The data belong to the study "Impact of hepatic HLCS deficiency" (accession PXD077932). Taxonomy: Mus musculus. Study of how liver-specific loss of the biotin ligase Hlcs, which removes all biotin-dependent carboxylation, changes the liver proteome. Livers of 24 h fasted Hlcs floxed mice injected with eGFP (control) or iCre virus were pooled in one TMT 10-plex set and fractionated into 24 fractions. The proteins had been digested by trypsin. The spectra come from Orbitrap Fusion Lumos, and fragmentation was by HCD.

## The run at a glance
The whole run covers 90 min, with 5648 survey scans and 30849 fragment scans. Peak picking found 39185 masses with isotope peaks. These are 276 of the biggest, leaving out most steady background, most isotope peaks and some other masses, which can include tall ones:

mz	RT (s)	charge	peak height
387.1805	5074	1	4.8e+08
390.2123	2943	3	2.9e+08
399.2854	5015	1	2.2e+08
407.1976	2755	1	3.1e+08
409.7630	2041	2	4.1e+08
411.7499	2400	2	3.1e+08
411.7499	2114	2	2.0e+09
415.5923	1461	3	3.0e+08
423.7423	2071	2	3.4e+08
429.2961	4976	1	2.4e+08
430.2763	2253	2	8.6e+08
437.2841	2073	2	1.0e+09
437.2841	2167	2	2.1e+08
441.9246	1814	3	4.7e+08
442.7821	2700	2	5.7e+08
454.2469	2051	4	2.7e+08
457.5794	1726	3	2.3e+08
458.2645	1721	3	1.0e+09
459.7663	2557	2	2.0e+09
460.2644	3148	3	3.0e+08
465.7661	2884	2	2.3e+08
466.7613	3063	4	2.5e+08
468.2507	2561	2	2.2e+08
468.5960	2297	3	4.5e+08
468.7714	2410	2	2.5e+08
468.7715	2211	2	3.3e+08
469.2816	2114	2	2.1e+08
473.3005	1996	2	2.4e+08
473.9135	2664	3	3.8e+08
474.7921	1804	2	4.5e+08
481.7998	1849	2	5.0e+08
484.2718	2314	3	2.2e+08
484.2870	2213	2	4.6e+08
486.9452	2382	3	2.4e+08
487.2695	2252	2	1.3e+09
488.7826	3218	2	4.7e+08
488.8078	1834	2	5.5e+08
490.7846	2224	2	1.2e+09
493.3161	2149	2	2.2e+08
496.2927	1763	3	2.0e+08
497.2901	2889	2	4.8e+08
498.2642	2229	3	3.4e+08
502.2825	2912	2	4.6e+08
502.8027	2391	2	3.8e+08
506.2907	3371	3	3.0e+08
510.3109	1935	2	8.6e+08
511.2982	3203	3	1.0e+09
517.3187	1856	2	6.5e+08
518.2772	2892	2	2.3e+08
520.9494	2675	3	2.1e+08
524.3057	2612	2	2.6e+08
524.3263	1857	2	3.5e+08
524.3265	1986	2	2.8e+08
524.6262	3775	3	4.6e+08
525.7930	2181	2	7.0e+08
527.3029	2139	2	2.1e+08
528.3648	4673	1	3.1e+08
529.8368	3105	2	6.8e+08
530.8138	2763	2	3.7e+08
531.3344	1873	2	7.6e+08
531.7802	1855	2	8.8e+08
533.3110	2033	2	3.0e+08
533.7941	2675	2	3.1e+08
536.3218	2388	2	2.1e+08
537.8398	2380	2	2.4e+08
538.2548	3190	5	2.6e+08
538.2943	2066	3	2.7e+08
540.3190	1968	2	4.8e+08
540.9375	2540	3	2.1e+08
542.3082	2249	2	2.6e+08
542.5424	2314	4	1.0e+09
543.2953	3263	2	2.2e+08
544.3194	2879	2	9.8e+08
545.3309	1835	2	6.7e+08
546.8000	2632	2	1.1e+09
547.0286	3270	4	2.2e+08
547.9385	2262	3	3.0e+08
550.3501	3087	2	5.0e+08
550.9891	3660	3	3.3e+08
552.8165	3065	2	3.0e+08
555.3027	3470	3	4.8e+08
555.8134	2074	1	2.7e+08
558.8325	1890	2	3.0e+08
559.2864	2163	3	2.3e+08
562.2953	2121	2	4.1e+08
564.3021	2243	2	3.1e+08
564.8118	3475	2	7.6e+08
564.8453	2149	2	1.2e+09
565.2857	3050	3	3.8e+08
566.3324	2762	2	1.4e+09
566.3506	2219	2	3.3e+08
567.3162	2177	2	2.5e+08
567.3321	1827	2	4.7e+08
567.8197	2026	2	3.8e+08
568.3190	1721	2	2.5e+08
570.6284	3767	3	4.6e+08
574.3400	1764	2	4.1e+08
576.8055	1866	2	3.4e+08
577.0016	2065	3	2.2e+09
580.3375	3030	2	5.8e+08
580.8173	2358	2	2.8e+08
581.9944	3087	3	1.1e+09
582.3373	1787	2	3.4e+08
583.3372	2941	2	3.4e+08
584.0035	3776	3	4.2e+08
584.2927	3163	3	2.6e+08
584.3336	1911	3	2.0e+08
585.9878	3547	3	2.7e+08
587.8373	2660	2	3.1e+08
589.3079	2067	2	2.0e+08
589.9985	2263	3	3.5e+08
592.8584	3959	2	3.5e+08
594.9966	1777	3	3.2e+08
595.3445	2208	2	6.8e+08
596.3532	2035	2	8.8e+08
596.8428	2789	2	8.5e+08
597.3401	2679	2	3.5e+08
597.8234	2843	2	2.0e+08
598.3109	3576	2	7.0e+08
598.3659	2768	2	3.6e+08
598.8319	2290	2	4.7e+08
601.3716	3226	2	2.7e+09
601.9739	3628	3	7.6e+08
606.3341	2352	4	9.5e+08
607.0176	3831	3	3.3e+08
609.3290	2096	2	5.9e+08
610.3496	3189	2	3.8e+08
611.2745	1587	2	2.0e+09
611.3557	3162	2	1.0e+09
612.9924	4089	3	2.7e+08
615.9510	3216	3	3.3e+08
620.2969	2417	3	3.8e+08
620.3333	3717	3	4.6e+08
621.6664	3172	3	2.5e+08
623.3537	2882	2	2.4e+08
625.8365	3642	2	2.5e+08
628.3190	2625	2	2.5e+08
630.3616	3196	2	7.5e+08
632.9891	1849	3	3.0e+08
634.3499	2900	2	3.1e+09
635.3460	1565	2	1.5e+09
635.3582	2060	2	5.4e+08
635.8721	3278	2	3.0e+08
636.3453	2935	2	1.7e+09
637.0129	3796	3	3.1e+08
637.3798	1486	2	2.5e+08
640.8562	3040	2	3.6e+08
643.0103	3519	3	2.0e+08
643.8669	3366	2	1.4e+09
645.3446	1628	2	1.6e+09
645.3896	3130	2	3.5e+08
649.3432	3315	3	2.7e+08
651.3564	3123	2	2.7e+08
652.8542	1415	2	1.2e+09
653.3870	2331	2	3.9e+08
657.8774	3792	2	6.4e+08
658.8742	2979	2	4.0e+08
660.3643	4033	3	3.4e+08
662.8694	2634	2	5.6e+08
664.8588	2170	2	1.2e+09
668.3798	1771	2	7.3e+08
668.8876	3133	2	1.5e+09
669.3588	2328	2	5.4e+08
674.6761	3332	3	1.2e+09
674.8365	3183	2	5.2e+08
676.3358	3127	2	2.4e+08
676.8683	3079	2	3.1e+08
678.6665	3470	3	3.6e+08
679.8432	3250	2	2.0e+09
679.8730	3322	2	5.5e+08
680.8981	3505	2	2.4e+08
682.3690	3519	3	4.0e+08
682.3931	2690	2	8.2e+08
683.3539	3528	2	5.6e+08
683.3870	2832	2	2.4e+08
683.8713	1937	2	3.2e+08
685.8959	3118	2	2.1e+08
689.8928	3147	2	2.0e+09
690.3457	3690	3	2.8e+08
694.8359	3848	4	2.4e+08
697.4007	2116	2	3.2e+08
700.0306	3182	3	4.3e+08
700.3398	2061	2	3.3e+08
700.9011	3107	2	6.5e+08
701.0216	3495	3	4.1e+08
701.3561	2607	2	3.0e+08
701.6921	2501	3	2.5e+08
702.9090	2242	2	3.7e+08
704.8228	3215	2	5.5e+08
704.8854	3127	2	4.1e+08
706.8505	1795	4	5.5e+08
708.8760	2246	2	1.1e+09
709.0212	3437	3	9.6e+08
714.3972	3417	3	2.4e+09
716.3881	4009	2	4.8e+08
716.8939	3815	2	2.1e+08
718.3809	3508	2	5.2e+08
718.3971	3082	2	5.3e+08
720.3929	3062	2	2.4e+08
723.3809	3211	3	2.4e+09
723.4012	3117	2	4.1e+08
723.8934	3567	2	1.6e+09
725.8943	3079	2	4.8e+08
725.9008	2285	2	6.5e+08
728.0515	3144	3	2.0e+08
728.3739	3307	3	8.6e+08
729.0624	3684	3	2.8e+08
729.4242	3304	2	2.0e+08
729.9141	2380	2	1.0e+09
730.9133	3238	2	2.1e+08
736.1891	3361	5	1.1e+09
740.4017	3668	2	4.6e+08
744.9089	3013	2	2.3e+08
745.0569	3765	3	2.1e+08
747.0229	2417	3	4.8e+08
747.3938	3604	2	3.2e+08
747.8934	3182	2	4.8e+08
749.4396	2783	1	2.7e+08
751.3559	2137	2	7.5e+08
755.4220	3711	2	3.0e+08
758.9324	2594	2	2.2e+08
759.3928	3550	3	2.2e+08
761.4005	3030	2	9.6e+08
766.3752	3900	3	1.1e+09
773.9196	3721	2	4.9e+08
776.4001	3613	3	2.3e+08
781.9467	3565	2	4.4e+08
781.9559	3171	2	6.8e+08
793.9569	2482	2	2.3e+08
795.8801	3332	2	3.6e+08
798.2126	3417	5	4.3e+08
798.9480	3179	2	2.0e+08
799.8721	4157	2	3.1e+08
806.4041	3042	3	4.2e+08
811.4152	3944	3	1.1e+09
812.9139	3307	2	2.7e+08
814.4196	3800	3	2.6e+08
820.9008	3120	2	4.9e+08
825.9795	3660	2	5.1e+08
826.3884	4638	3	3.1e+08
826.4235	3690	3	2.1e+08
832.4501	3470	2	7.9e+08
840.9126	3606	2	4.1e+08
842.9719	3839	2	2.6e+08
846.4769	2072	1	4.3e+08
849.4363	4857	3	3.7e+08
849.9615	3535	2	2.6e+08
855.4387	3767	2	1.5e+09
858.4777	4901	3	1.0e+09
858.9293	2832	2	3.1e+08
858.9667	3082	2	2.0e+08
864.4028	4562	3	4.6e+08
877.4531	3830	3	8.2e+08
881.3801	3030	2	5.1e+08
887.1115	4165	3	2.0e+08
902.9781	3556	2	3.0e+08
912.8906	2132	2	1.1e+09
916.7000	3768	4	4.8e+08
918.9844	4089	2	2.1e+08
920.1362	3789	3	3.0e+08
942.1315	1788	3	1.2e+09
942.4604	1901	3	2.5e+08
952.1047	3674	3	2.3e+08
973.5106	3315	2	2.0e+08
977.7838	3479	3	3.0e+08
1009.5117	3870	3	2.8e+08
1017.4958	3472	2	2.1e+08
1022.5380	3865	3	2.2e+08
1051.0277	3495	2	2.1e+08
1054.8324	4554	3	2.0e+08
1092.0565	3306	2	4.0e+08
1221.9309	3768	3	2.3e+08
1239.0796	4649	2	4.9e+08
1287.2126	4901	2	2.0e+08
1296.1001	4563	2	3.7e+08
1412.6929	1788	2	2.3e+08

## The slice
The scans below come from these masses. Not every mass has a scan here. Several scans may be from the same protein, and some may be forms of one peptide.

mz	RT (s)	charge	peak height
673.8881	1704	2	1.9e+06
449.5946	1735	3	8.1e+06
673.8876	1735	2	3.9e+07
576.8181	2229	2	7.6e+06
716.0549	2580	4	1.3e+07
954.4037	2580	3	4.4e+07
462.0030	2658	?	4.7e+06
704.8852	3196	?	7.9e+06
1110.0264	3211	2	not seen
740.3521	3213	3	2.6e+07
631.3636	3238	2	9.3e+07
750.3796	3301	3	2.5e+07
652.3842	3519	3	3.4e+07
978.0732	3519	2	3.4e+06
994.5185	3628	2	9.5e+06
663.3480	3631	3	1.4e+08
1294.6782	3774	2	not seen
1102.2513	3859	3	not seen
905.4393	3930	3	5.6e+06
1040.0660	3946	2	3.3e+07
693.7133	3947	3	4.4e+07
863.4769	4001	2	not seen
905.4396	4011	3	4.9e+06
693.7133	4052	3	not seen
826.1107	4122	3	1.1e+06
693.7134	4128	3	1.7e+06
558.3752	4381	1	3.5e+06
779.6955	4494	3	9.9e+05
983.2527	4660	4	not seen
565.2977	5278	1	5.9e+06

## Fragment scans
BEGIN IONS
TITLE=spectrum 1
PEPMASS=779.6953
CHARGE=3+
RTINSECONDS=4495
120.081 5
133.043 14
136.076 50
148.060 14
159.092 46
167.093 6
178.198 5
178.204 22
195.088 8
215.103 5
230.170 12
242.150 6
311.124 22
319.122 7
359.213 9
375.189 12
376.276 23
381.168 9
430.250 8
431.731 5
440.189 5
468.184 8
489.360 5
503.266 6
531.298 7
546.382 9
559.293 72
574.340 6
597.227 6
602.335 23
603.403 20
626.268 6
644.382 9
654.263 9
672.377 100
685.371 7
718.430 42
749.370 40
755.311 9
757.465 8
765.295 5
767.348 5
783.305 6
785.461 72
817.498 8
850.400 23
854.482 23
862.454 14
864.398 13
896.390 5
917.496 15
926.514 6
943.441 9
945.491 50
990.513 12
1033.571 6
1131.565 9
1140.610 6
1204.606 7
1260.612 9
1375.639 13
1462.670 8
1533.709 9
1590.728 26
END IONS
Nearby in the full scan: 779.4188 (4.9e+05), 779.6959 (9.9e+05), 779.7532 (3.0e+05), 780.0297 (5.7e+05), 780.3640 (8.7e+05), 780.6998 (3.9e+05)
Possible sequences: {"[TMT6plex]-EAELLC[Carbamidomethyl]WEDSAGHWLYE": 0.99}
Source protein: Nucleoside diphosphate kinase 3 (Nme3, Q9WV85)
Explained peaks: y1 148.060 | y2 311.124 | b1 359.213 | b2 430.250 | b3 559.293 | b4 672.377 | b5 785.461 | b6 945.491 | b7 1131.565 | b8 1260.612 | b9 1375.639 | b10 1462.670 | b11 1533.709 | b12 1590.728 | b13^2 864.398 | a3 531.298 | a4 644.382 | a5 757.465 | a6 917.496 | internal GH-28 167.093 | internal GH 195.088 | internal GHW 381.168 | C(cam) immonium 133.043 | Y immonium 136.076 | W immonium 159.092 | whole tag 230.170

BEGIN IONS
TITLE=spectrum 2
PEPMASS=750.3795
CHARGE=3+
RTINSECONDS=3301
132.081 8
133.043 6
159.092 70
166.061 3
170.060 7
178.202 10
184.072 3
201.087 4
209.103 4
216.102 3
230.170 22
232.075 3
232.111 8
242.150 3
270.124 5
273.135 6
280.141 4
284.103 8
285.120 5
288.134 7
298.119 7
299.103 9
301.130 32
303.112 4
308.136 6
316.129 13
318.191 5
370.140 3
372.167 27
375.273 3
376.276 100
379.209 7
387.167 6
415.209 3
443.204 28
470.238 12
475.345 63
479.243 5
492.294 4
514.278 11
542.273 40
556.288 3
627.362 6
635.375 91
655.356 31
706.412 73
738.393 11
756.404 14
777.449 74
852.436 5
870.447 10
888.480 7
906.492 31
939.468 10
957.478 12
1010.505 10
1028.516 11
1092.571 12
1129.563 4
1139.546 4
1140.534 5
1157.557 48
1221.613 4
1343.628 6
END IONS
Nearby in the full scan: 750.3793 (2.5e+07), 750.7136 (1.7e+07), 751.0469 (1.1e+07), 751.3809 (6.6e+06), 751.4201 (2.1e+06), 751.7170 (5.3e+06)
Possible sequences: {"YHAAVLTNSAEWEAAC[Carbamidomethyl]VK[TMT6plex]": 0.99}
Source protein: Probable aminopeptidase NPEPL1 (Npepl1, Q6NSR8)
Explained peaks: y1 376.276 | y2 475.345 | y3 635.375 | y3^2 318.191 | y4 706.412 | y5 777.449 | y6 906.492 | y7 1092.571 | y8 1221.613 | b2 301.130 | b3 372.167 | b4 443.204 | b5 542.273 | b6 655.356 | b7 756.404 | b8 870.447 | b9 957.478 | b9^2 479.243 | b10 1028.516 | b11 1157.557 | b12 1343.628 | y6-18 888.480 | b7-18 738.393 | b8-18 852.436 | b9-18^2 470.238 | b10-18 1010.505 | b11-18 1139.546 | b11-17 1140.534 | a2 273.135 | a4 415.209 | a5 514.278 | a6 627.362 | a11 1129.563 | internal AE 201.087 | internal HA 209.103 | internal AC[Carbamidomethyl] 232.075 | internal AAV 242.150 | internal HAA 280.141 | internal EW-28 288.134 | internal EW-18 298.119 | internal AAC[Carbamidomethyl] 303.112 | internal EW 316.129 | internal HAAV 379.209 | internal AEW 387.167 | C(cam) immonium 133.043 | W immonium 159.092 | whole tag 230.170

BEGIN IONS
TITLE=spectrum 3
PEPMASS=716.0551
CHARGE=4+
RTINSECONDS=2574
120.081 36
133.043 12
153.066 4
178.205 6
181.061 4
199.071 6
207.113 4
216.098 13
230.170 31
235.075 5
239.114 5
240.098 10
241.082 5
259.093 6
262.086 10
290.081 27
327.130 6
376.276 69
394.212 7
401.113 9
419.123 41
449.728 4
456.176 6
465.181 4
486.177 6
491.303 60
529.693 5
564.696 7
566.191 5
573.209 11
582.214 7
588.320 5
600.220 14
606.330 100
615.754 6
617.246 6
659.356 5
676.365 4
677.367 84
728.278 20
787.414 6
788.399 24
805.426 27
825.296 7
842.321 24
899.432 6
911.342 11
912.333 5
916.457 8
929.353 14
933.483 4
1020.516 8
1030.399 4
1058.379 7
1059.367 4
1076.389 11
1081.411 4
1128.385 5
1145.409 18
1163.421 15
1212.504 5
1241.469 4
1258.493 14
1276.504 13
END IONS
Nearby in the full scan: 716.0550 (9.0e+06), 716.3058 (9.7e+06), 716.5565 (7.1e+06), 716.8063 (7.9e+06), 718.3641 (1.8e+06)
Possible sequences: {"STC[Carbamidomethyl]HNQNSM[Oxidation]SIC[Carbamidomethyl]EEFSQQADDK[TMT6plex]": 0.99}
Source protein: Pregnancy zone protein (Pzp, Q61838)
Explained peaks: y1 376.276 | y2 491.303 | y3 606.330 | y4 677.367 | y5 805.426 | y6 933.483 | y7 1020.516 | b4 486.177 | b5 600.220 | b6 728.278 | b7 842.321 | b8 929.353 | b8^2 465.181 | b9 1076.389 | b10 1163.421 | b10^2 582.214 | b11 1276.504 | y3-18 588.320 | y4-18 659.356 | y5-18 787.414 | y5-17 788.399 | y5-18^2 394.212 | y6-17 916.457 | b7-17 825.296 | b8-18 911.342 | b8-17 912.333 | b8-18^2 456.176 | b9-18 1058.379 | b9-17 1059.367 | b9-18^2 529.693 | b10-18 1145.409 | b10-18^2 573.209 | b11-64 1212.504 | b11-18 1258.493 | internal SQ 216.098 | internal SM[Oxidation] 235.075 | internal EE-18 241.082 | internal EE 259.093 | internal TC[Carbamidomethyl] 262.086 | internal C[Carbamidomethyl]E 290.081 | internal C[Carbamidomethyl]EE-18 401.113 | internal C[Carbamidomethyl]EE 419.123 | internal C[Carbamidomethyl]EEF 566.191 | F immonium 120.081 | C(cam) immonium 133.043 | whole tag 230.170

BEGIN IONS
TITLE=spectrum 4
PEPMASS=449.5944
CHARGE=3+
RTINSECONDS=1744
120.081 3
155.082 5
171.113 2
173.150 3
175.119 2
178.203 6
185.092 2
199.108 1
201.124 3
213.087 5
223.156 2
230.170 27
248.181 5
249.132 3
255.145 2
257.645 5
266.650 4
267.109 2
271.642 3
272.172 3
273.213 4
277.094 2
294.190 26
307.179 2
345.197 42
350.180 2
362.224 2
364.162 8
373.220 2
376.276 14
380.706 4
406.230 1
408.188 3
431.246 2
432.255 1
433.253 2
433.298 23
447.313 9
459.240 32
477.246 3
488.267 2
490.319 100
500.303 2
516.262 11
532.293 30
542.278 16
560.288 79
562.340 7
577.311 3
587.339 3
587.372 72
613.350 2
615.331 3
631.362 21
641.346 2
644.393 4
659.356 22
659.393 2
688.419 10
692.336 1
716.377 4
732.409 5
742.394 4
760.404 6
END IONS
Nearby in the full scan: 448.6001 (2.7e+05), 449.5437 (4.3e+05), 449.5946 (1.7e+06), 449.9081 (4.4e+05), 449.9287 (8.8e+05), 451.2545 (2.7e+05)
Possible sequences: {"[TMT6plex]-NLSSEPNK[TMT6plex]": 0.45, "[TMT6plex]-NLSSENPK[TMT6plex]": 0.20, "none of these": 0.35}
The order of two neighbouring residues is in doubt.
Explained peaks for the first candidate: y1 376.276 | y2 490.319 | y3 587.372 | y3^2 294.190 | b4 631.362 | b5 760.404 | b4-18 613.350 | b5-18 742.394 | a5 732.409 | whole tag 230.170

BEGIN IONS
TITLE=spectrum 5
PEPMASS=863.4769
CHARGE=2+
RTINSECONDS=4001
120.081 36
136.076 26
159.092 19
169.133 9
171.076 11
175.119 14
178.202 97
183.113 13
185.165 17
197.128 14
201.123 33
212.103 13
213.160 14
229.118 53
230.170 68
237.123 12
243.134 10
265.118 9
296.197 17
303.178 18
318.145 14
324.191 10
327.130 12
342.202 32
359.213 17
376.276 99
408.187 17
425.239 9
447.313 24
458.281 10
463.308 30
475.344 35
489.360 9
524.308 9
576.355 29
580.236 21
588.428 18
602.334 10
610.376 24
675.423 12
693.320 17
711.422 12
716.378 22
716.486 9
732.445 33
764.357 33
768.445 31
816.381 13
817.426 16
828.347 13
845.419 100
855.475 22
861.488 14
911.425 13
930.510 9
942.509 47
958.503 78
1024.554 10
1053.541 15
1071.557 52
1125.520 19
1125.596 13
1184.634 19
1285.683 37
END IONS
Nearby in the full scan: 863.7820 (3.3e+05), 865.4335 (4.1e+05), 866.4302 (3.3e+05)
Possible sequences: {"EVLVTIESSGTFSK[TMT6plex]": 0.99}
Source protein: Pregnancy zone protein (Pzp, Q61838)
Explained peaks: y1 376.276 | y2 463.308 | y3 610.376 | y4 711.422 | y5 768.445 | y6 855.475 | y7 942.509 | y8 1071.557 | y9 1184.634 | y10 1285.683 | b2 229.118 | b3 342.202 | b9 958.503 | y8-18 1053.541 | b3-18 324.191 | b5-18 524.308 | a2 201.123 | a9 930.510 | internal VL-28 185.165 | internal VL 213.160 | internal IE 243.134 | F immonium 120.081 | whole tag 230.170

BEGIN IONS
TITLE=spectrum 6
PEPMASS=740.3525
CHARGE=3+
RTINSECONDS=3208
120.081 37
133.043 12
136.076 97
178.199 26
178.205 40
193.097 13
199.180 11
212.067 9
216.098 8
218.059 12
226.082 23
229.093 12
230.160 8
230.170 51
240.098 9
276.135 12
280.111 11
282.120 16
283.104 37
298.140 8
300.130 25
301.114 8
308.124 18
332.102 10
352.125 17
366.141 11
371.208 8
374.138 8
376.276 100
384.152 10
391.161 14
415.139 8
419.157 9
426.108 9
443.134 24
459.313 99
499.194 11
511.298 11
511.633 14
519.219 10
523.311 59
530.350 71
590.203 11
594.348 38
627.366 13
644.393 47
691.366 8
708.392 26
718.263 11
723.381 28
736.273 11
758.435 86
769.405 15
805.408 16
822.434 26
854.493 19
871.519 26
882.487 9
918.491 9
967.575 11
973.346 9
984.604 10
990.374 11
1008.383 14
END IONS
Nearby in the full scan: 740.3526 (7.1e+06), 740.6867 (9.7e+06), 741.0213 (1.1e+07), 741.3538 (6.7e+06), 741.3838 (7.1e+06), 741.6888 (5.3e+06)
Possible sequences: {"ENGC[Carbamidomethyl]FQQSGYLLNNAM[Oxidation]K[TMT6plex]": 0.99}
Source protein: Pregnancy zone protein (Pzp, Q61838)
Explained peaks: y1 376.276 | y2 523.311 | y3 594.348 | y4 708.392 | y5 822.434 | b3 301.114 | b6 736.273 | b9 1008.383 | y2-64 459.313 | y3-64 530.350 | y4-64 644.393 | y4-17 691.366 | y5-64 758.435 | y5-17 805.408 | y6-64 871.519 | y6-17 918.491 | y7-64 984.604 | b2-18 226.082 | b3-18 283.104 | b4-18 443.134 | b5-18 590.203 | b6-18 718.263 | b9-18 990.374 | a2 216.098 | internal NNA 300.130 | internal SGY 308.124 | internal NGC[Carbamidomethyl] 332.102 | F immonium 120.081 | C(cam) immonium 133.043 | Y immonium 136.076 | whole tag 230.170

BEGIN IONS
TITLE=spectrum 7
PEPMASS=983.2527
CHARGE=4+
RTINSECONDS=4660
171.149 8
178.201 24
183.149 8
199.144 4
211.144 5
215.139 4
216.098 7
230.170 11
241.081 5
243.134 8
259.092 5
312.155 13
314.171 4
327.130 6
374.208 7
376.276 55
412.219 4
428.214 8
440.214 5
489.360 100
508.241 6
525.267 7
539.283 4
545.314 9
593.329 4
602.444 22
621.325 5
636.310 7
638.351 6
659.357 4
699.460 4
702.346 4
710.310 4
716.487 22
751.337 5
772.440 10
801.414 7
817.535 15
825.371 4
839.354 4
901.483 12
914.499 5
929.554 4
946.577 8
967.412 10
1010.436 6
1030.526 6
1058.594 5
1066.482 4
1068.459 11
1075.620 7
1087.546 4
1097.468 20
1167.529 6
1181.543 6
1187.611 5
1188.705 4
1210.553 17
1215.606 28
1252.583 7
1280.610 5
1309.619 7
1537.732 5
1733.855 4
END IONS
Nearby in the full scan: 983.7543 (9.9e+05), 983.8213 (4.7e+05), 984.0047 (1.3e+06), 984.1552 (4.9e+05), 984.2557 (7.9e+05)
Possible sequences: {"VVDNPIYLSDM[Oxidation]GAALTGAESHELQDVLEETNILK[TMT6plex]": 0.85, "none of these": 0.15}
Source protein: Lon protease homolog, mitochondrial (Lonp1, Q8CGK3)
Explained peaks: y1 376.276 | y2 489.360 | y3 602.444 | y4 716.487 | y5 817.535 | y6 946.577 | y7 1075.620 | y8 1188.705 | b2 199.144 | b3 314.171 | b4 428.214 | b5 525.267 | b6 638.351 | b7 801.414 | b8 914.499 | b17 1733.855 | y4-17 699.460 | y6-17 929.554 | y7-17 1058.594 | b5-17 508.241 | b6-17 621.325 | a2 171.149 | internal PI-28 183.149 | internal PI 211.144 | internal LT 215.139 | internal TN 216.098 | internal EE-18 241.081 | internal EL 243.134 | internal EE 259.092 | internal DNP 327.130 | internal PIY 374.208 | internal DNPI 440.214 | whole tag 230.170

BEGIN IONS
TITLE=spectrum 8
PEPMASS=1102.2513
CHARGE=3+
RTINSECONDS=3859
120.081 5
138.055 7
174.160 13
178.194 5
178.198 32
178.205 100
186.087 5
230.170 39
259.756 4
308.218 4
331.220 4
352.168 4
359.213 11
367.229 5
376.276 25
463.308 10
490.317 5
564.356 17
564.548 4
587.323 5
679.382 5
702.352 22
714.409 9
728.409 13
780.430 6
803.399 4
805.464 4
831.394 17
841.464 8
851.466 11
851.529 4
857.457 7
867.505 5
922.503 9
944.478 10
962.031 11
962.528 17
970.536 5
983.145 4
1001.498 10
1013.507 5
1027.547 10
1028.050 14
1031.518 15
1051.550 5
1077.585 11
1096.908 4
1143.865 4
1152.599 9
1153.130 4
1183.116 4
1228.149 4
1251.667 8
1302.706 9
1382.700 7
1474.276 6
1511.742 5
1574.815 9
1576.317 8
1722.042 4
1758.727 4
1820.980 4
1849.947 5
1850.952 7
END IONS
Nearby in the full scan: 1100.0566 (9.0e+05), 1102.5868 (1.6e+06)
Possible sequences: {"[TMT6plex]-EVEDELGPK[TMT6plex]PQLEMVTEAATDTSK[TMT6plex]": 0.99}
Source protein: Lon protease homolog, mitochondrial (Lonp1, Q8CGK3)
Explained peaks: y1 376.276 | y2 463.308 | y3 564.356 | y4 679.382 | y5 780.430 | y6 851.466 | y7 922.503 | y8 1051.550 | y9 1152.599 | y10 1251.667 | y11 1382.700 | y12 1511.742 | y15 1849.947 | b1 359.213 | b3 587.323 | b4 702.352 | b5 831.394 | b6 944.478 | b7 1001.498 | b9^2 728.409 | b13^2 962.031 | b14^2 1027.547 | b17-18^2 1183.116 | a1 331.220 | a5 803.399 | whole tag 230.170 | b13^2 13C 962.528 | b14^2 13C 1028.050 | y15 13C 1850.952

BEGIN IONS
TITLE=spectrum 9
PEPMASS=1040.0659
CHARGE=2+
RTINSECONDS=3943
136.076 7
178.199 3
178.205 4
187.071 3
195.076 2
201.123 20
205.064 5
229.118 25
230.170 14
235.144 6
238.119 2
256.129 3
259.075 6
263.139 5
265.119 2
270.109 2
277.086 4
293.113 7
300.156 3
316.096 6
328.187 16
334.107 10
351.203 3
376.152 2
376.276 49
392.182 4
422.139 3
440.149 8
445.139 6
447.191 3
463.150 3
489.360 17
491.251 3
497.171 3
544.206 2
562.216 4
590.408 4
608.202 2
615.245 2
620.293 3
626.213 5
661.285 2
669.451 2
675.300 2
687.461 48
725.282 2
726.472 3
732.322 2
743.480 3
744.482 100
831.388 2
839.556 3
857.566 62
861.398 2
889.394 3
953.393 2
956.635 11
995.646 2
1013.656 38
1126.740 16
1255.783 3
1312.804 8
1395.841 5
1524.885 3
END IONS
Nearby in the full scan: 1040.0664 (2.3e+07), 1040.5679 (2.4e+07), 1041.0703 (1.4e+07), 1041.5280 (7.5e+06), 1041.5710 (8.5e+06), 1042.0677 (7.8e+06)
Possible sequences: {"DIVYEM[Oxidation]GELGVLGPTIK[TMT6plex]": 0.99}
Source protein: Glutaryl-CoA dehydrogenase, mitochondrial (Gcdh, Q60759)
Explained peaks: y1 376.276 | y2 489.360 | y3 590.408 | y4 687.461 | y5 744.482 | y6 857.566 | y7 956.635 | y8 1013.656 | y9 1126.740 | y10 1255.783 | y11 1312.804 | b2 229.118 | b3 328.187 | b4 491.251 | b5 620.293 | b8 953.393 | y4-18 669.451 | y5-18 726.472 | y6-18 839.556 | y8-18 995.646 | y12-64 1395.841 | y13-64 1524.885 | b8-64 889.394 | a2 201.123 | internal GE 187.071 | internal M[Oxidation]G 205.064 | internal VY-28 235.144 | internal GPT-18 238.119 | internal GPT 256.129 | internal EM[Oxidation]-18 259.075 | internal VY 263.139 | internal YE-28 265.119 | internal EM[Oxidation] 277.086 | internal YE 293.113 | internal GEL 300.156 | internal EM[Oxidation]G-18 316.096 | internal EM[Oxidation]G 334.107 | internal VYE 392.182 | internal YEM[Oxidation]-18 422.139 | internal YEM[Oxidation] 440.149 | internal M[Oxidation]GEL 447.191 | internal EM[Oxidation]GE 463.150 | internal YEM[Oxidation]G 497.171 | Y immonium 136.076 | whole tag 230.170

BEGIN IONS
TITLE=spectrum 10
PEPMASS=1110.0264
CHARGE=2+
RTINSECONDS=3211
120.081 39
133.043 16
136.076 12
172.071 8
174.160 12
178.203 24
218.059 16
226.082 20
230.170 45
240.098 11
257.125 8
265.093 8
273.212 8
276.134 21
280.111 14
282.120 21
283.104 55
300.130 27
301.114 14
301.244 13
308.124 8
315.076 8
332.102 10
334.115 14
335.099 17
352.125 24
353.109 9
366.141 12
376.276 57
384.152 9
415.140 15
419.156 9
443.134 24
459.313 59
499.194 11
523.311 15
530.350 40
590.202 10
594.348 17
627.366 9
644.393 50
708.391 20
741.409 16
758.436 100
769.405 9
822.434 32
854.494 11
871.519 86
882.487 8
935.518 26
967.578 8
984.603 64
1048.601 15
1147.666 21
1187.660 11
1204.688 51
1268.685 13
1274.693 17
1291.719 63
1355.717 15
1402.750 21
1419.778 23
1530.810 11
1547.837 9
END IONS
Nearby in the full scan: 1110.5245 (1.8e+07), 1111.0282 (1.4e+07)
Same neutral mass as scan 6, in a different charge state and at about the same time. The peaks in common include scan 6's b3, y1, y2, y3, y4 and y5.
Possible sequences: {"ENGC[Carbamidomethyl]FQQSGYLLNNAM[Oxidation]K[TMT6plex]": 0.99}
Source protein: Pregnancy zone protein (Pzp, Q61838)
Explained peaks: y1 376.276 | y2 523.311 | y3 594.348 | y4 708.391 | y5 822.434 | y6 935.518 | y7 1048.601 | y9 1268.685 | y10 1355.717 | b3 301.114 | y2-64 459.313 | y3-64 530.350 | y4-64 644.393 | y5-64 758.436 | y6-64 871.519 | y7-64 984.603 | y8-64 1147.666 | y9-64 1204.688 | y10-64 1291.719 | y11-64 1419.778 | y12-64 1547.837 | b2-18 226.082 | b3-18 283.104 | b4-18 443.134 | b5-18 590.202 | internal NNA 300.130 | internal SGY 308.124 | internal NGC[Carbamidomethyl] 332.102 | F immonium 120.081 | C(cam) immonium 133.043 | Y immonium 136.076 | whole tag 230.170

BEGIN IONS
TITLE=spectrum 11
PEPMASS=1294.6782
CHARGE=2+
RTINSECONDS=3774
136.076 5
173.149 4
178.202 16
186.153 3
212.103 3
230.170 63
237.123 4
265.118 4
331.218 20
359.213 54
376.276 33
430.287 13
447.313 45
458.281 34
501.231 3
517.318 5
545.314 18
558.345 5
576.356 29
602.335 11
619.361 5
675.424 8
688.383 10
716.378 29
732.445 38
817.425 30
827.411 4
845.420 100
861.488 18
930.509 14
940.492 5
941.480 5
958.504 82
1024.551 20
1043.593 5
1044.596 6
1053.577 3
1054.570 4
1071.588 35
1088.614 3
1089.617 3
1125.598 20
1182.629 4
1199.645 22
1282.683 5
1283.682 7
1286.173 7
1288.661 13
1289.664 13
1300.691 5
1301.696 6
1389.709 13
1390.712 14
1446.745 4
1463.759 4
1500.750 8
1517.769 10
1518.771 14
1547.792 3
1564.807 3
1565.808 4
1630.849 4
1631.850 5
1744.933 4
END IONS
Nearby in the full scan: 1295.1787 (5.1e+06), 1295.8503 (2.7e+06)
Possible sequences: {"[TMT6plex]-EVSGNELIQTYTYEGVEAK[TMT6plex]": 0.99}
Source protein: Fatty acid-binding protein, intestinal (Fabp2, P55050)
Explained peaks: y1 376.276 | y2 447.313 | y3 576.356 | y4 675.424 | y5 732.445 | y6 861.488 | y7 1024.551 | y8 1125.598 | y9 1288.661 | y10 1389.709 | y11 1517.769 | y12 1630.849 | b1 359.213 | b2 458.281 | b3 545.314 | b4 602.335 | b5 716.378 | b6 845.420 | b7 958.504 | b8 1071.588 | b9 1199.645 | b10 1300.691 | b11 1463.759 | b12 1564.807 | y3-18 558.345 | y11-17 1500.750 | b6-18 827.411 | b7-18 940.492 | b7-17 941.480 | b8-18 1053.577 | b8-17 1054.570 | b9-17 1182.629 | b10-18 1282.683 | b12-17 1547.792 | a1 331.218 | a2 430.287 | a3 517.318 | a5 688.383 | a6 817.425 | a7 930.509 | a8 1043.593 | prec-17^2 1286.173 | internal TY-28 237.123 | internal TY 265.118 | Y immonium 136.076 | whole tag 230.170 | a8 13C 1044.596 | b10-18 13C 1283.682 | y9 13C 1289.664 | b10 13C 1301.696 | y10 13C 1390.712 | y11 13C 1518.771 | b12 13C 1565.808 | y12 13C 1631.850

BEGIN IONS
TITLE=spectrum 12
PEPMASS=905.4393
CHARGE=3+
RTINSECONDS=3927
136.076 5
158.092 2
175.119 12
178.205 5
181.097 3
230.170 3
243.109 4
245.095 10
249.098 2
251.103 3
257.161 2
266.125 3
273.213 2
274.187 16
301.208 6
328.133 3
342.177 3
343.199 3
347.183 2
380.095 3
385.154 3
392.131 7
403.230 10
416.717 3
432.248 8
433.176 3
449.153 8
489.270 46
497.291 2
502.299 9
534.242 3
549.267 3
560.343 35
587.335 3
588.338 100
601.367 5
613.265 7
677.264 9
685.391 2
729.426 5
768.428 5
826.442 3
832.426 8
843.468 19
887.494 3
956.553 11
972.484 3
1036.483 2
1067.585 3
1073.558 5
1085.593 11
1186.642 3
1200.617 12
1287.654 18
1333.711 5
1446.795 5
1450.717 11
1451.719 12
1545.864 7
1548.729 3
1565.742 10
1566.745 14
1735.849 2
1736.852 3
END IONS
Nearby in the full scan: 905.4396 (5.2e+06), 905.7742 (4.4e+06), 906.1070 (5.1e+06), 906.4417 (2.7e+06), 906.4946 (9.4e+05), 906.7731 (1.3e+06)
Possible sequences: {"[TMT6plex]-AMGVPM[Oxidation]M[Oxidation]GLDYSDEINQVVEVR": 0.99}
Source protein: Pregnancy zone protein (Pzp, Q61838)
Explained peaks: y1 175.119 | y2 274.187 | y3 403.230 | y4 502.299 | y5 601.367 | y6 729.426 | y7 843.468 | y8 956.553 | y9 1085.593 | y10 1200.617 | y11 1287.654 | y12 1450.717 | y13 1565.742 | y15 1735.849 | b1 301.208 | b2 432.248 | b3 489.270 | b4 588.338 | b5 685.391 | b6 832.426 | b8 1036.483 | y1-17 158.092 | y2-17 257.161 | y7-17 826.442 | y9-18 1067.585 | y13-17 1548.729 | b6-64 768.428 | b8-64 972.484 | a1 273.213 | a4 560.343 | internal NQ 243.109 | internal PM[Oxidation] 245.095 | internal YS 251.103 | internal NQV 342.177 | internal PM[Oxidation]M[Oxidation] 392.131 | internal M[Oxidation]GLD 433.176 | internal PM[Oxidation]M[Oxidation]G 449.153 | internal PM[Oxidation]M[Oxidation]GLD 677.264 | Y immonium 136.076 | whole tag 230.170 | y12 13C 1451.719 | y13 13C 1566.745 | y15 13C 1736.852

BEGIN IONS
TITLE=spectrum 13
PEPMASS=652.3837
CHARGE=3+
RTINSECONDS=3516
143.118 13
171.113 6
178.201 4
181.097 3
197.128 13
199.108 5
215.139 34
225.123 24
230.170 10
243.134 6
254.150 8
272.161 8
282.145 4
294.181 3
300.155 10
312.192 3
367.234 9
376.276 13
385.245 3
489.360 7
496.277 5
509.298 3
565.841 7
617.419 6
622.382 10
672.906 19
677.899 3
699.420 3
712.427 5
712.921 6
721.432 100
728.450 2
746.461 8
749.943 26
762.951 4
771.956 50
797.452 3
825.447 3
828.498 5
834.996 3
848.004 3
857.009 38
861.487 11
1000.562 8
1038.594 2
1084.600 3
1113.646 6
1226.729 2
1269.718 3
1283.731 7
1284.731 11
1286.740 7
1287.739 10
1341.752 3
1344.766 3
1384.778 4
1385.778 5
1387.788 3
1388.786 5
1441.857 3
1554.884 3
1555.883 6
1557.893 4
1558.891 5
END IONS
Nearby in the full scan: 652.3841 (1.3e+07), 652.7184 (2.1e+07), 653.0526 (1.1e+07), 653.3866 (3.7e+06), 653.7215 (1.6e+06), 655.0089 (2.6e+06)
Possible sequences: {"ELGITPTIIRDEQLK[TMT6plex]": 0.99}
Source protein: Probable aminopeptidase NPEPL1 (Npepl1, Q6NSR8)
Explained peaks: y1 376.276 | y2 489.360 | y3 617.419 | y4 746.461 | y5 861.487 | y6^2 509.298 | y7^2 565.841 | y8^2 622.382 | y9^2 672.906 | y10 1441.857 | y10^2 721.432 | y11^2 771.956 | y12^2 828.498 | y13^2 857.009 | b2 243.134 | b3 300.155 | y4-18 728.450 | y6-17 1000.562 | y7-17 1113.646 | y8-17 1226.729 | y10-18^2 712.427 | y10-17^2 712.921 | y11-18^2 762.951 | y13-18^2 848.004 | b2-18 225.123 | b3-18 282.145 | b5-18 496.277 | a2 215.139 | a3 272.161 | internal LG-28 143.118 | internal LG 171.113 | internal TP-18 181.097 | internal TP 199.108 | internal ITP-18 294.181 | internal ITP 312.192 | internal LGIT 385.245 | whole tag 230.170

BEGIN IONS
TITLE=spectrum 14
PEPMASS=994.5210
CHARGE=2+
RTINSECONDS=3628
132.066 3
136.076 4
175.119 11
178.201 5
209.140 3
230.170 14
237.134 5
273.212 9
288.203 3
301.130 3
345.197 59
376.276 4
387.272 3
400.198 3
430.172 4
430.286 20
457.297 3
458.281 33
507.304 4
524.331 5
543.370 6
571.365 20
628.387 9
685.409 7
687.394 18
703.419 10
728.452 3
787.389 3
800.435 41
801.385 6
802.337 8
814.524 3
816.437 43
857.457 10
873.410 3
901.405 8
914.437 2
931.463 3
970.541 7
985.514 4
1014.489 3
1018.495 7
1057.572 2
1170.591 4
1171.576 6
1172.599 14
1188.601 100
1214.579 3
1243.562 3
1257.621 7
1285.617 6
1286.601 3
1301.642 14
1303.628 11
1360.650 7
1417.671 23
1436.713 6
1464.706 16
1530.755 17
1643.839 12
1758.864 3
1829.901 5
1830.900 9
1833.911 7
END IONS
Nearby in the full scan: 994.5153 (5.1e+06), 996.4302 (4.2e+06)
Possible sequences: {"[TMT6plex]-DILGGN[Deamidated]GISDEYHVIR": 0.99}
Source protein: Glutaryl-CoA dehydrogenase, mitochondrial (Gcdh, Q60759)
Explained peaks: y1 175.119 | y2 288.203 | y3 387.272 | y4 524.331 | y5 687.394 | y6 816.437 | y7 931.463 | y8 1018.495 | y10 1188.601 | y11 1303.628 | y12 1360.650 | y13 1417.671 | y14 1530.755 | y15 1643.839 | b1 345.197 | b2 458.281 | b3 571.365 | b4 628.387 | b5 685.409 | b6 800.435 | b7 857.457 | b8 970.541 | b9 1057.572 | b10 1172.599 | b11 1301.642 | b12 1464.706 | b13^2 801.385 | y4-17 507.304 | y7-17 914.437 | y10-18 1170.591 | y10-17 1171.576 | y11-18 1285.617 | y11-17 1286.601 | a2 430.286 | a3 543.370 | a12 1436.713 | prec-18^2 985.514 | internal HV-28 209.140 | internal HV 237.134 | internal YH 301.130 | internal YHV 400.198 | internal EYH 430.172 | Y immonium 136.076 | whole tag 230.170

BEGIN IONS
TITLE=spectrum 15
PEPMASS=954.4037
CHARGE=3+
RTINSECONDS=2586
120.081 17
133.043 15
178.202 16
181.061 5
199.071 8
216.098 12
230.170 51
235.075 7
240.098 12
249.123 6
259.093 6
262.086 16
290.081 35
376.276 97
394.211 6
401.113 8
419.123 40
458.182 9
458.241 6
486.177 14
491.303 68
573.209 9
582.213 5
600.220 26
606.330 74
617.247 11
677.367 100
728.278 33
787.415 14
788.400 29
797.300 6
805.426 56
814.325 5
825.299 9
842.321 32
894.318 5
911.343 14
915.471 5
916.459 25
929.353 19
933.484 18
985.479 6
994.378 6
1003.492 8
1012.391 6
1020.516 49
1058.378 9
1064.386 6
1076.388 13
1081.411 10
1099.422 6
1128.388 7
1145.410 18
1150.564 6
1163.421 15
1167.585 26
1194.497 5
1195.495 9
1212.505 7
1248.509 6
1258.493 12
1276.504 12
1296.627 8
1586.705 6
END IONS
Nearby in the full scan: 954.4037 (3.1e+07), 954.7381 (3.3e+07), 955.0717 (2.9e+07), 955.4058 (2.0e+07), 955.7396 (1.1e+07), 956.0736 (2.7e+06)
The same neutral mass as scan 3, at another charge and at about the same time. Shared peaks include that scan's b11, y1, y2, y3, y4, y5, y6 and y7.
Possible sequences: {"STC[Carbamidomethyl]HNQNSM[Oxidation]SIC[Carbamidomethyl]EEFSQQADDK[TMT6plex]": 0.99}
Source protein: Pregnancy zone protein (Pzp, Q61838)
Explained peaks: y1 376.276 | y2 491.303 | y3 606.330 | y4 677.367 | y5 805.426 | y6 933.484 | y7 1020.516 | y8 1167.585 | y9 1296.627 | b4 486.177 | b5 600.220 | b6 728.278 | b7 842.321 | b8 929.353 | b9 1076.388 | b10 1163.421 | b10^2 582.213 | b11 1276.504 | y5-18 787.415 | y5-17 788.400 | y5-18^2 394.211 | y6-18 915.471 | y6-17 916.459 | y6-18^2 458.241 | y7-17 1003.492 | y8-17 1150.564 | b7-17 825.299 | b8-18 911.343 | b9-64 1012.391 | b9-18 1058.378 | b10-64 1099.422 | b10-18 1145.410 | b10-18^2 573.209 | b11-64 1212.505 | b11-18 1258.493 | a4 458.182 | a7 814.325 | a11 1248.509 | internal SQ 216.098 | internal SM[Oxidation] 235.075 | internal EE 259.093 | internal TC[Carbamidomethyl] 262.086 | internal C[Carbamidomethyl]E 290.081 | internal C[Carbamidomethyl]EE-18 401.113 | internal C[Carbamidomethyl]EE 419.123 | F immonium 120.081 | C(cam) immonium 133.043 | whole tag 230.170

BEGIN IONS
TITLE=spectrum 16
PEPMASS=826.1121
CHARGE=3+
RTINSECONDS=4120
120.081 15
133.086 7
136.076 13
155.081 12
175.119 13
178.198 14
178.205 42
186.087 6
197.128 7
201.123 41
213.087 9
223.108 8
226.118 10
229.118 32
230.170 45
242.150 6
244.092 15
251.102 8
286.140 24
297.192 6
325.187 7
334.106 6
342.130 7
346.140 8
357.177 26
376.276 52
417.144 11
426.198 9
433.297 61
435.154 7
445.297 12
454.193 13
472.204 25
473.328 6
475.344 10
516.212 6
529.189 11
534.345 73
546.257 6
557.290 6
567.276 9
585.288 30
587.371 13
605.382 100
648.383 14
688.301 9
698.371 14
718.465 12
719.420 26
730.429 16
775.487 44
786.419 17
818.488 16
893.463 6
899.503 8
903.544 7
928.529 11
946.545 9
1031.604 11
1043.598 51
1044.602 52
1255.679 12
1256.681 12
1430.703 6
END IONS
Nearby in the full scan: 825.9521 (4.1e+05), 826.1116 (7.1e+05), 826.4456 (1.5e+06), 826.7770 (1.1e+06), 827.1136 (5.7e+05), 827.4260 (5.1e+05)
Possible sequences: {"DLGADIIVDM[Oxidation]ATLTGAQGIATGK[TMT6plex]": 0.99}
Source protein: Probable aminopeptidase NPEPL1 (Npepl1, Q6NSR8)
Explained peaks: y1 376.276 | y2 433.297 | y3 534.345 | y4 605.382 | y5 718.465 | y6 775.487 | y7 903.544 | y9 1031.604 | b2 229.118 | b3 286.140 | b4 357.177 | b5 472.204 | b6 585.288 | b7 698.371 | y4-18 587.371 | b5-18 454.193 | b6-18 567.276 | a2 201.123 | a6 557.290 | internal QG 186.087 | internal LGA 242.150 | internal GAD 244.092 | internal DM[Oxidation]A 334.106 | internal DM[Oxidation]AT 435.154 | whole tag 230.170

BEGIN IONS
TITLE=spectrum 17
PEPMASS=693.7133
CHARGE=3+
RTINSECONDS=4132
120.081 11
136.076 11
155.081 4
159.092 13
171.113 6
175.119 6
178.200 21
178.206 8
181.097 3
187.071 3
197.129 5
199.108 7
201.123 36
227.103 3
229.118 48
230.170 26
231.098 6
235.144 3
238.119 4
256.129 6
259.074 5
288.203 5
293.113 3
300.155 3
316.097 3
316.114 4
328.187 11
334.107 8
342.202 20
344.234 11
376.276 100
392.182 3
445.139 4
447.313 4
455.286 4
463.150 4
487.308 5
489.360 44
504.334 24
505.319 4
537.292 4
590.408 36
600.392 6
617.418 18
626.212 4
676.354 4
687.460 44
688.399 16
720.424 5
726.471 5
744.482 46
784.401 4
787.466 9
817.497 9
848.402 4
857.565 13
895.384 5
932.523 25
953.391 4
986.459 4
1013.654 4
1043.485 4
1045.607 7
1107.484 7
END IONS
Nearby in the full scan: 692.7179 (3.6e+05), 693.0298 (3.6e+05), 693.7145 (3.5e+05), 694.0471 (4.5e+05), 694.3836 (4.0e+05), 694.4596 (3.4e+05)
The same neutral mass as scan 9, in a different charge state, but 3 min later. Recurring here: scan 9's b8, y1, y2, y3, y4, y5, y6 and y8.
Possible sequences: {"DIVYEM[Oxidation]GELGVLGPTIK[TMT6plex]": 0.99}
Source protein: Glutaryl-CoA dehydrogenase, mitochondrial (Gcdh, Q60759)
Explained peaks: y1 376.276 | y2 489.360 | y3 590.408 | y4 687.460 | y4^2 344.234 | y5 744.482 | y6 857.565 | y8 1013.654 | b2 229.118 | b3 328.187 | b8 953.391 | y5-18 726.471 | a2 201.123 | internal GP 155.081 | internal LG 171.113 | internal PT-18 181.097 | internal GE 187.071 | internal PT 199.108 | internal GPT-18 238.119 | internal GPT 256.129 | internal YE 293.113 | internal GEL 300.155 | internal EM[Oxidation]G-18 316.097 | internal EM[Oxidation]G 334.107 | internal VYE 392.182 | internal EM[Oxidation]GE 463.150 | Y immonium 136.076 | whole tag 230.170

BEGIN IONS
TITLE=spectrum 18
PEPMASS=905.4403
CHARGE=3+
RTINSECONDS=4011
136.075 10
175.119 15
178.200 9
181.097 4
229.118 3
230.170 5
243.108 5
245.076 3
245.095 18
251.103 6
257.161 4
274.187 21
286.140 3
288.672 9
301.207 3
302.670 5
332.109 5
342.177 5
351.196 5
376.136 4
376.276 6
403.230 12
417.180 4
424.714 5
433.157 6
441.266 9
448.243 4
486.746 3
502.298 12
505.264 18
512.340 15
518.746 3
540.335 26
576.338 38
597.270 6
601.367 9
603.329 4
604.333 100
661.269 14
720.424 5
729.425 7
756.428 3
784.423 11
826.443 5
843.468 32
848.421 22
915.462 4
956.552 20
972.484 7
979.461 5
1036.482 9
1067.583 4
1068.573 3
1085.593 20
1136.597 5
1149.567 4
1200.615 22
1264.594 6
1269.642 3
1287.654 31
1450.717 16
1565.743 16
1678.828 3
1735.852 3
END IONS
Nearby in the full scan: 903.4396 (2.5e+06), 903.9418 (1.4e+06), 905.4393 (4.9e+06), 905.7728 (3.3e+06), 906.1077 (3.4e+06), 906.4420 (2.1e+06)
The same precursor as scan 12. A modification may sit on another residue here, which would move the fragments between the two sites. Shared peaks include that scan's y7, y8, y9, y10, y11, y12, y13 and y15.
Possible sequences: {"[TMT6plex]-AM[Oxidation]GVPM[Oxidation]MGLDYSDEINQVVEVR": 0.99}
Source protein: Pregnancy zone protein (Pzp, Q61838)
Explained peaks: y1 175.119 | y2 274.187 | y3 403.230 | y4 502.298 | y5 601.367 | y6 729.425 | y7 843.468 | y8 956.552 | y9 1085.593 | y10 1200.615 | y11 1287.654 | y12 1450.717 | y13 1565.743 | y14 1678.828 | y15 1735.852 | b1 301.207 | b2 448.243 | b3 505.264 | b4 604.333 | b6 848.421 | b7 979.461 | b8 1036.482 | b9 1149.567 | b10 1264.594 | y2-17 257.161 | y7-17 826.443 | y9-18 1067.583 | y9-17 1068.573 | y11-18 1269.642 | b3-64 441.266 | b4-64 540.335 | b6-64 784.423 | b7-64 915.462 | b8-64 972.484 | a4 576.338 | internal LD 229.118 | internal NQ 243.108 | internal DE 245.076 | internal PM[Oxidation] 245.095 | internal YS 251.103 | internal GLD 286.140 | internal SDE 332.109 | internal NQV 342.177 | internal PM[Oxidation]M 376.136 | internal MGLD 417.180 | internal PM[Oxidation]MG 433.157 | internal PM[Oxidation]MGLD 661.269 | Y immonium 136.075 | whole tag 230.170

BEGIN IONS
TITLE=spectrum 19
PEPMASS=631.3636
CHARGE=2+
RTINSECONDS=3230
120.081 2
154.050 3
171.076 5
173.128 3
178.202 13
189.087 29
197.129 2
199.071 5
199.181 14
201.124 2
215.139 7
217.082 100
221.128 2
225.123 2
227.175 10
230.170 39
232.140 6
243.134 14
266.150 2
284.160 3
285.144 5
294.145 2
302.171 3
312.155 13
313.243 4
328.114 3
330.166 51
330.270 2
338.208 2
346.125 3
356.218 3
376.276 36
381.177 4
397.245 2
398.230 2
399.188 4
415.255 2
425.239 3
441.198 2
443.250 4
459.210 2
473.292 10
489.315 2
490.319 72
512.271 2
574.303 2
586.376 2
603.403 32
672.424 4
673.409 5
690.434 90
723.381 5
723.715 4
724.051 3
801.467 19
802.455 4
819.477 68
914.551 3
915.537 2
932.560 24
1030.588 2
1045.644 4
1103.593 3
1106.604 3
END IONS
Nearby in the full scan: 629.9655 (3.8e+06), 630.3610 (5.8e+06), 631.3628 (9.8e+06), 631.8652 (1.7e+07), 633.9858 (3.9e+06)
Possible sequences: {"SELLESLNK[TMT6plex]": 0.99}
Source protein: Pregnancy zone protein (Pzp, Q61838)
Explained peaks: y1 376.276 | y2 490.319 | y3 603.403 | y4 690.434 | y5 819.477 | y6 932.560 | y7 1045.644 | b2 217.082 | b3 330.166 | b4 443.250 | y2-17 473.292 | y3-17 586.376 | y4-18 672.424 | y4-17 673.409 | y5-18 801.467 | y5-17 802.455 | y6-18 914.551 | y6-17 915.537 | b2-18 199.071 | b3-18 312.155 | b4-18 425.239 | a2 189.087 | a3 302.171 | a4 415.255 | internal SL-28 173.128 | internal LL-28 199.181 | internal SL 201.124 | internal EL-28 215.139 | internal EL-18 225.123 | internal LL 227.175 | internal EL 243.134 | internal ELL-18 338.208 | internal ELL 356.218 | whole tag 230.170

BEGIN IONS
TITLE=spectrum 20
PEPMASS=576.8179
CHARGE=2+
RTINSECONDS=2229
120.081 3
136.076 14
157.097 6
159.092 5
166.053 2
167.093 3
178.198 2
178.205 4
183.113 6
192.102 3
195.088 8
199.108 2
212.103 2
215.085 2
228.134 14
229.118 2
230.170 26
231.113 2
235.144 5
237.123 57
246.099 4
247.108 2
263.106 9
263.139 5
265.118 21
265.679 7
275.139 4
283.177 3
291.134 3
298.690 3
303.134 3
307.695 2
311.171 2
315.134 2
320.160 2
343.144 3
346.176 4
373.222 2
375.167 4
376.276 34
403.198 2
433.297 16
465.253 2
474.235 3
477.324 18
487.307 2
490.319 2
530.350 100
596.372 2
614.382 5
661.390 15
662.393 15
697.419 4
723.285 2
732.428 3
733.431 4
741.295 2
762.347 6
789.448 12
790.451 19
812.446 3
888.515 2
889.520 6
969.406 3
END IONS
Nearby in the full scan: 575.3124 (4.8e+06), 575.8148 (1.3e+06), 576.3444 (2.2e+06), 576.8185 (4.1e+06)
Possible sequences: {"TYVGAMPGK[TMT6plex]": 0.99}
Source protein: Lon protease homolog, mitochondrial (Lonp1, Q8CGK3)
Explained peaks: y1 376.276 | y2 433.297 | y3 530.350 | y4 661.390 | y5 732.428 | y6 789.448 | y7 888.515 | b2 265.118 | b2-18 247.108 | b3-18 346.176 | b4-18 403.198 | b5-18 474.235 | a2 237.123 | internal VG 157.097 | internal VGA 228.134 | internal YV-28 235.144 | internal YV 263.139 | internal YVG 320.160 | Y immonium 136.076 | whole tag 230.170

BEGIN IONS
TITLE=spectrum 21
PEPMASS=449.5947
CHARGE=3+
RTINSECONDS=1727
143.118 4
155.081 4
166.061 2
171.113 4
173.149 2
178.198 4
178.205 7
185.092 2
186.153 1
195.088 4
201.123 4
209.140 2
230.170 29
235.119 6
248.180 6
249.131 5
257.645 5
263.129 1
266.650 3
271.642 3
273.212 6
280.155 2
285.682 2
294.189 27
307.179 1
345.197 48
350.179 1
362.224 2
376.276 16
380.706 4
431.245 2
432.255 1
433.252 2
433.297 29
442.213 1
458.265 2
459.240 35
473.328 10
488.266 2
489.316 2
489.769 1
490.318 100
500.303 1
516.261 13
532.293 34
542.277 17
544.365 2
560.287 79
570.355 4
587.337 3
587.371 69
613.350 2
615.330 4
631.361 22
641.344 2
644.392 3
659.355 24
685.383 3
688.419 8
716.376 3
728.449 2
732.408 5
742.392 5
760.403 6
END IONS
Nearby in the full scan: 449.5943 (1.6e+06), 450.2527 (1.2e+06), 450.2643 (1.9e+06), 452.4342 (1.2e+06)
Possible sequences: {"[TMT6plex]-NLSSENPK[TMT6plex]": 0.90}
Source protein: GTPase, IMAP family member 1 (Gimap1, D3YX11)
Explained peaks: y1 376.276 | y2 473.328 | y3 587.371 | y3^2 294.189 | b4 631.361 | b5 760.403 | b4-18 613.350 | b5-18 742.392 | a5 732.408 | whole tag 230.170

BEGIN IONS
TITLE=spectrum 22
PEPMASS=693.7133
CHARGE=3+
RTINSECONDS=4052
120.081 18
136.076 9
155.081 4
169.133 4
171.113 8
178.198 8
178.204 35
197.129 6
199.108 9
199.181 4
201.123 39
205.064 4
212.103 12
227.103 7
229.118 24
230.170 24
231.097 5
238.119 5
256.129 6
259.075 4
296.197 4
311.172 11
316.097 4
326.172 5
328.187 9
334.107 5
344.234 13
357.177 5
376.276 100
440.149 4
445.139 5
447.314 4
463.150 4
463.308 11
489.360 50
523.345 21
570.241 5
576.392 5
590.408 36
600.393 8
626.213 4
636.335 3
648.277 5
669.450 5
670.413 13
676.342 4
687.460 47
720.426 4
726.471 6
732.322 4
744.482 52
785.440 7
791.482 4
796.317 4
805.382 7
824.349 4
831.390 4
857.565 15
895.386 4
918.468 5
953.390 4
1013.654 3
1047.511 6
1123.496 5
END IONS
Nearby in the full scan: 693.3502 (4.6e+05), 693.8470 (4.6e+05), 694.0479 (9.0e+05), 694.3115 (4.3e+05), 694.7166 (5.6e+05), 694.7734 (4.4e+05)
The same precursor as scan 17. The peaks in common include that scan's y1, y2, y3, y4, y4^2, y5, y6 and y8.
Possible sequences: {"DIVYEM[Oxidation]GELGVLGPTIK[TMT6plex]": 0.99}
Source protein: Glutaryl-CoA dehydrogenase, mitochondrial (Gcdh, Q60759)
Explained peaks: y1 376.276 | y2 489.360 | y3 590.408 | y4 687.460 | y4^2 344.234 | y5 744.482 | y6 857.565 | y8 1013.654 | b2 229.118 | b3 328.187 | b7 824.349 | b8 953.390 | b10 1123.496 | y4-18 669.450 | y5-18 726.471 | a2 201.123 | internal GP 155.081 | internal LG 171.113 | internal PT 199.108 | internal M[Oxidation]G 205.064 | internal GPT-18 238.119 | internal GPT 256.129 | internal EM[Oxidation]G-18 316.097 | internal EM[Oxidation]G 334.107 | internal GELG 357.177 | internal YEM[Oxidation] 440.149 | internal EM[Oxidation]GE 463.150 | Y immonium 136.076 | whole tag 230.170

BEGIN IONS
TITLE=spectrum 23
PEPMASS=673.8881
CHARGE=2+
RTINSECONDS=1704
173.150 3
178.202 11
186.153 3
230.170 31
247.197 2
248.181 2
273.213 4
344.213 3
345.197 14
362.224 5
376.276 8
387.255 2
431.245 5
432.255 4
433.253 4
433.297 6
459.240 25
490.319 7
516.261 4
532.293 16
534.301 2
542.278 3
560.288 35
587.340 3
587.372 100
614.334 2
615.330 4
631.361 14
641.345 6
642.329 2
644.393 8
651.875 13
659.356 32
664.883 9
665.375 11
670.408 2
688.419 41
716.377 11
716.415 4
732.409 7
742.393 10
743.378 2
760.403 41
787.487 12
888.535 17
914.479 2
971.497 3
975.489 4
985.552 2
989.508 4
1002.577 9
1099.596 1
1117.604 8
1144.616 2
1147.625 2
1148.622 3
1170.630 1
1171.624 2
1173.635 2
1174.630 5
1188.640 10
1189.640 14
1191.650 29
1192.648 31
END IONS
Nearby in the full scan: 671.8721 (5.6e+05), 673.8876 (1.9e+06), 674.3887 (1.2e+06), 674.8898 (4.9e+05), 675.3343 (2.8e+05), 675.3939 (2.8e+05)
Possible sequences: {"[TMT6plex]-NLSSEPNK[TMT6plex]": 0.55, "[TMT6plex]-NLSSENPK[TMT6plex]": 0.20, "none of these": 0.25}
The order of two neighbouring residues is in doubt.
Explained peaks for the first candidate: y1 376.276 | y2 490.319 | y3 587.372 | y4 716.415 | b1 344.213 | b4 631.361 | b5 760.403 | b7 971.497 | y7-18 985.552 | b4-17 614.334 | b5-18 742.393 | b5-17 743.378 | a5 732.409 | prec-18^2 664.883 | prec-17^2 665.375 | whole tag 230.170

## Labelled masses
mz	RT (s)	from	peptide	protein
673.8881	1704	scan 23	[TMT6plex]-NLSSEPNK[TMT6plex] (uncertain)	-
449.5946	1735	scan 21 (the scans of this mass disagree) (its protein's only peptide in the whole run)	[TMT6plex]-NLSSENPK[TMT6plex]	Gimap1 (rests on one peptide)
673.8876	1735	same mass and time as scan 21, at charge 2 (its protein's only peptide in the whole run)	[TMT6plex]-NLSSENPK[TMT6plex]	Gimap1 (rests on one peptide)
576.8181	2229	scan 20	TYVGAMPGK[TMT6plex]	Lonp1
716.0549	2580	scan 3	STC[Carbamidomethyl]HNQNSM[Oxidation]SIC[Carbamidomethyl]EEFSQQADDK[TMT6plex]	Pzp
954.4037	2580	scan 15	STC[Carbamidomethyl]HNQNSM[Oxidation]SIC[Carbamidomethyl]EEFSQQADDK[TMT6plex]	Pzp
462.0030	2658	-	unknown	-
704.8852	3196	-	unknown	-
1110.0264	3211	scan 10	ENGC[Carbamidomethyl]FQQSGYLLNNAM[Oxidation]K[TMT6plex]	Pzp
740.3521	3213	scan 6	ENGC[Carbamidomethyl]FQQSGYLLNNAM[Oxidation]K[TMT6plex]	Pzp
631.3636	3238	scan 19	SELLESLNK[TMT6plex]	Pzp
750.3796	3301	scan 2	YHAAVLTNSAEWEAAC[Carbamidomethyl]VK[TMT6plex]	Npepl1
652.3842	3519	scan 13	ELGITPTIIRDEQLK[TMT6plex]	Npepl1
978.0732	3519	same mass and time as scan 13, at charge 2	ELGITPTIIRDEQLK[TMT6plex]	Npepl1
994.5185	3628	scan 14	[TMT6plex]-DILGGN[Deamidated]GISDEYHVIR	Gcdh
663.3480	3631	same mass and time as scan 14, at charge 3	[TMT6plex]-DILGGN[Deamidated]GISDEYHVIR	Gcdh
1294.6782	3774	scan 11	[TMT6plex]-EVSGNELIQTYTYEGVEAK[TMT6plex]	Fabp2
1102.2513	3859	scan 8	[TMT6plex]-EVEDELGPK[TMT6plex]PQLEMVTEAATDTSK[TMT6plex]	Lonp1
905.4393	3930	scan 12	[TMT6plex]-AMGVPM[Oxidation]M[Oxidation]GLDYSDEINQVVEVR	Pzp
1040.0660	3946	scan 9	DIVYEM[Oxidation]GELGVLGPTIK[TMT6plex]	Gcdh
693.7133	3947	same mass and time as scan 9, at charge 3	DIVYEM[Oxidation]GELGVLGPTIK[TMT6plex]	Gcdh
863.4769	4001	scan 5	EVLVTIESSGTFSK[TMT6plex]	Pzp
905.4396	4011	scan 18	[TMT6plex]-AM[Oxidation]GVPM[Oxidation]MGLDYSDEINQVVEVR	Pzp
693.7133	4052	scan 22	DIVYEM[Oxidation]GELGVLGPTIK[TMT6plex]	Gcdh
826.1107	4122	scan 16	DLGADIIVDM[Oxidation]ATLTGAQGIATGK[TMT6plex]	Npepl1
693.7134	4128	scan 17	DIVYEM[Oxidation]GELGVLGPTIK[TMT6plex]	Gcdh
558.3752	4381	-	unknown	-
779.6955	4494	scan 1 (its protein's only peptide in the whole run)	[TMT6plex]-EAELLC[Carbamidomethyl]WEDSAGHWLYE	Nme3 (rests on one peptide)
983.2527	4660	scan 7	VVDNPIYLSDM[Oxidation]GAALTGAESHELQDVLEETNILK[TMT6plex]	Lonp1
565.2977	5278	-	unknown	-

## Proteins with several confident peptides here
- Scans 2, 13 and 16: 3 peptides of Probable aminopeptidase NPEPL1 (Npepl1, Q6NSR8). These scans cover residues 207-221 and 359-399 of its 524 residues.
- Scans 3, 5, 6, 10, 12, 15, 18 and 19: 5 peptides of Pregnancy zone protein (Pzp, Q61838). These scans cover residues 275-296, 719-740, 1089-1105, 1176-1184 and 1293-1306 of its 1495 residues.
- Scans 7, 8 and 20: 3 peptides of Lon protease homolog, mitochondrial (Lonp1, Q8CGK3). These scans cover residues 234-257, 313-346 and 553-561 of its 949 residues.
- Scans 9, 14, 17 and 22: 2 peptides of Glutaryl-CoA dehydrogenase, mitochondrial (Gcdh, Q60759). These scans cover residues 95-111 and 387-402 of its 438 residues.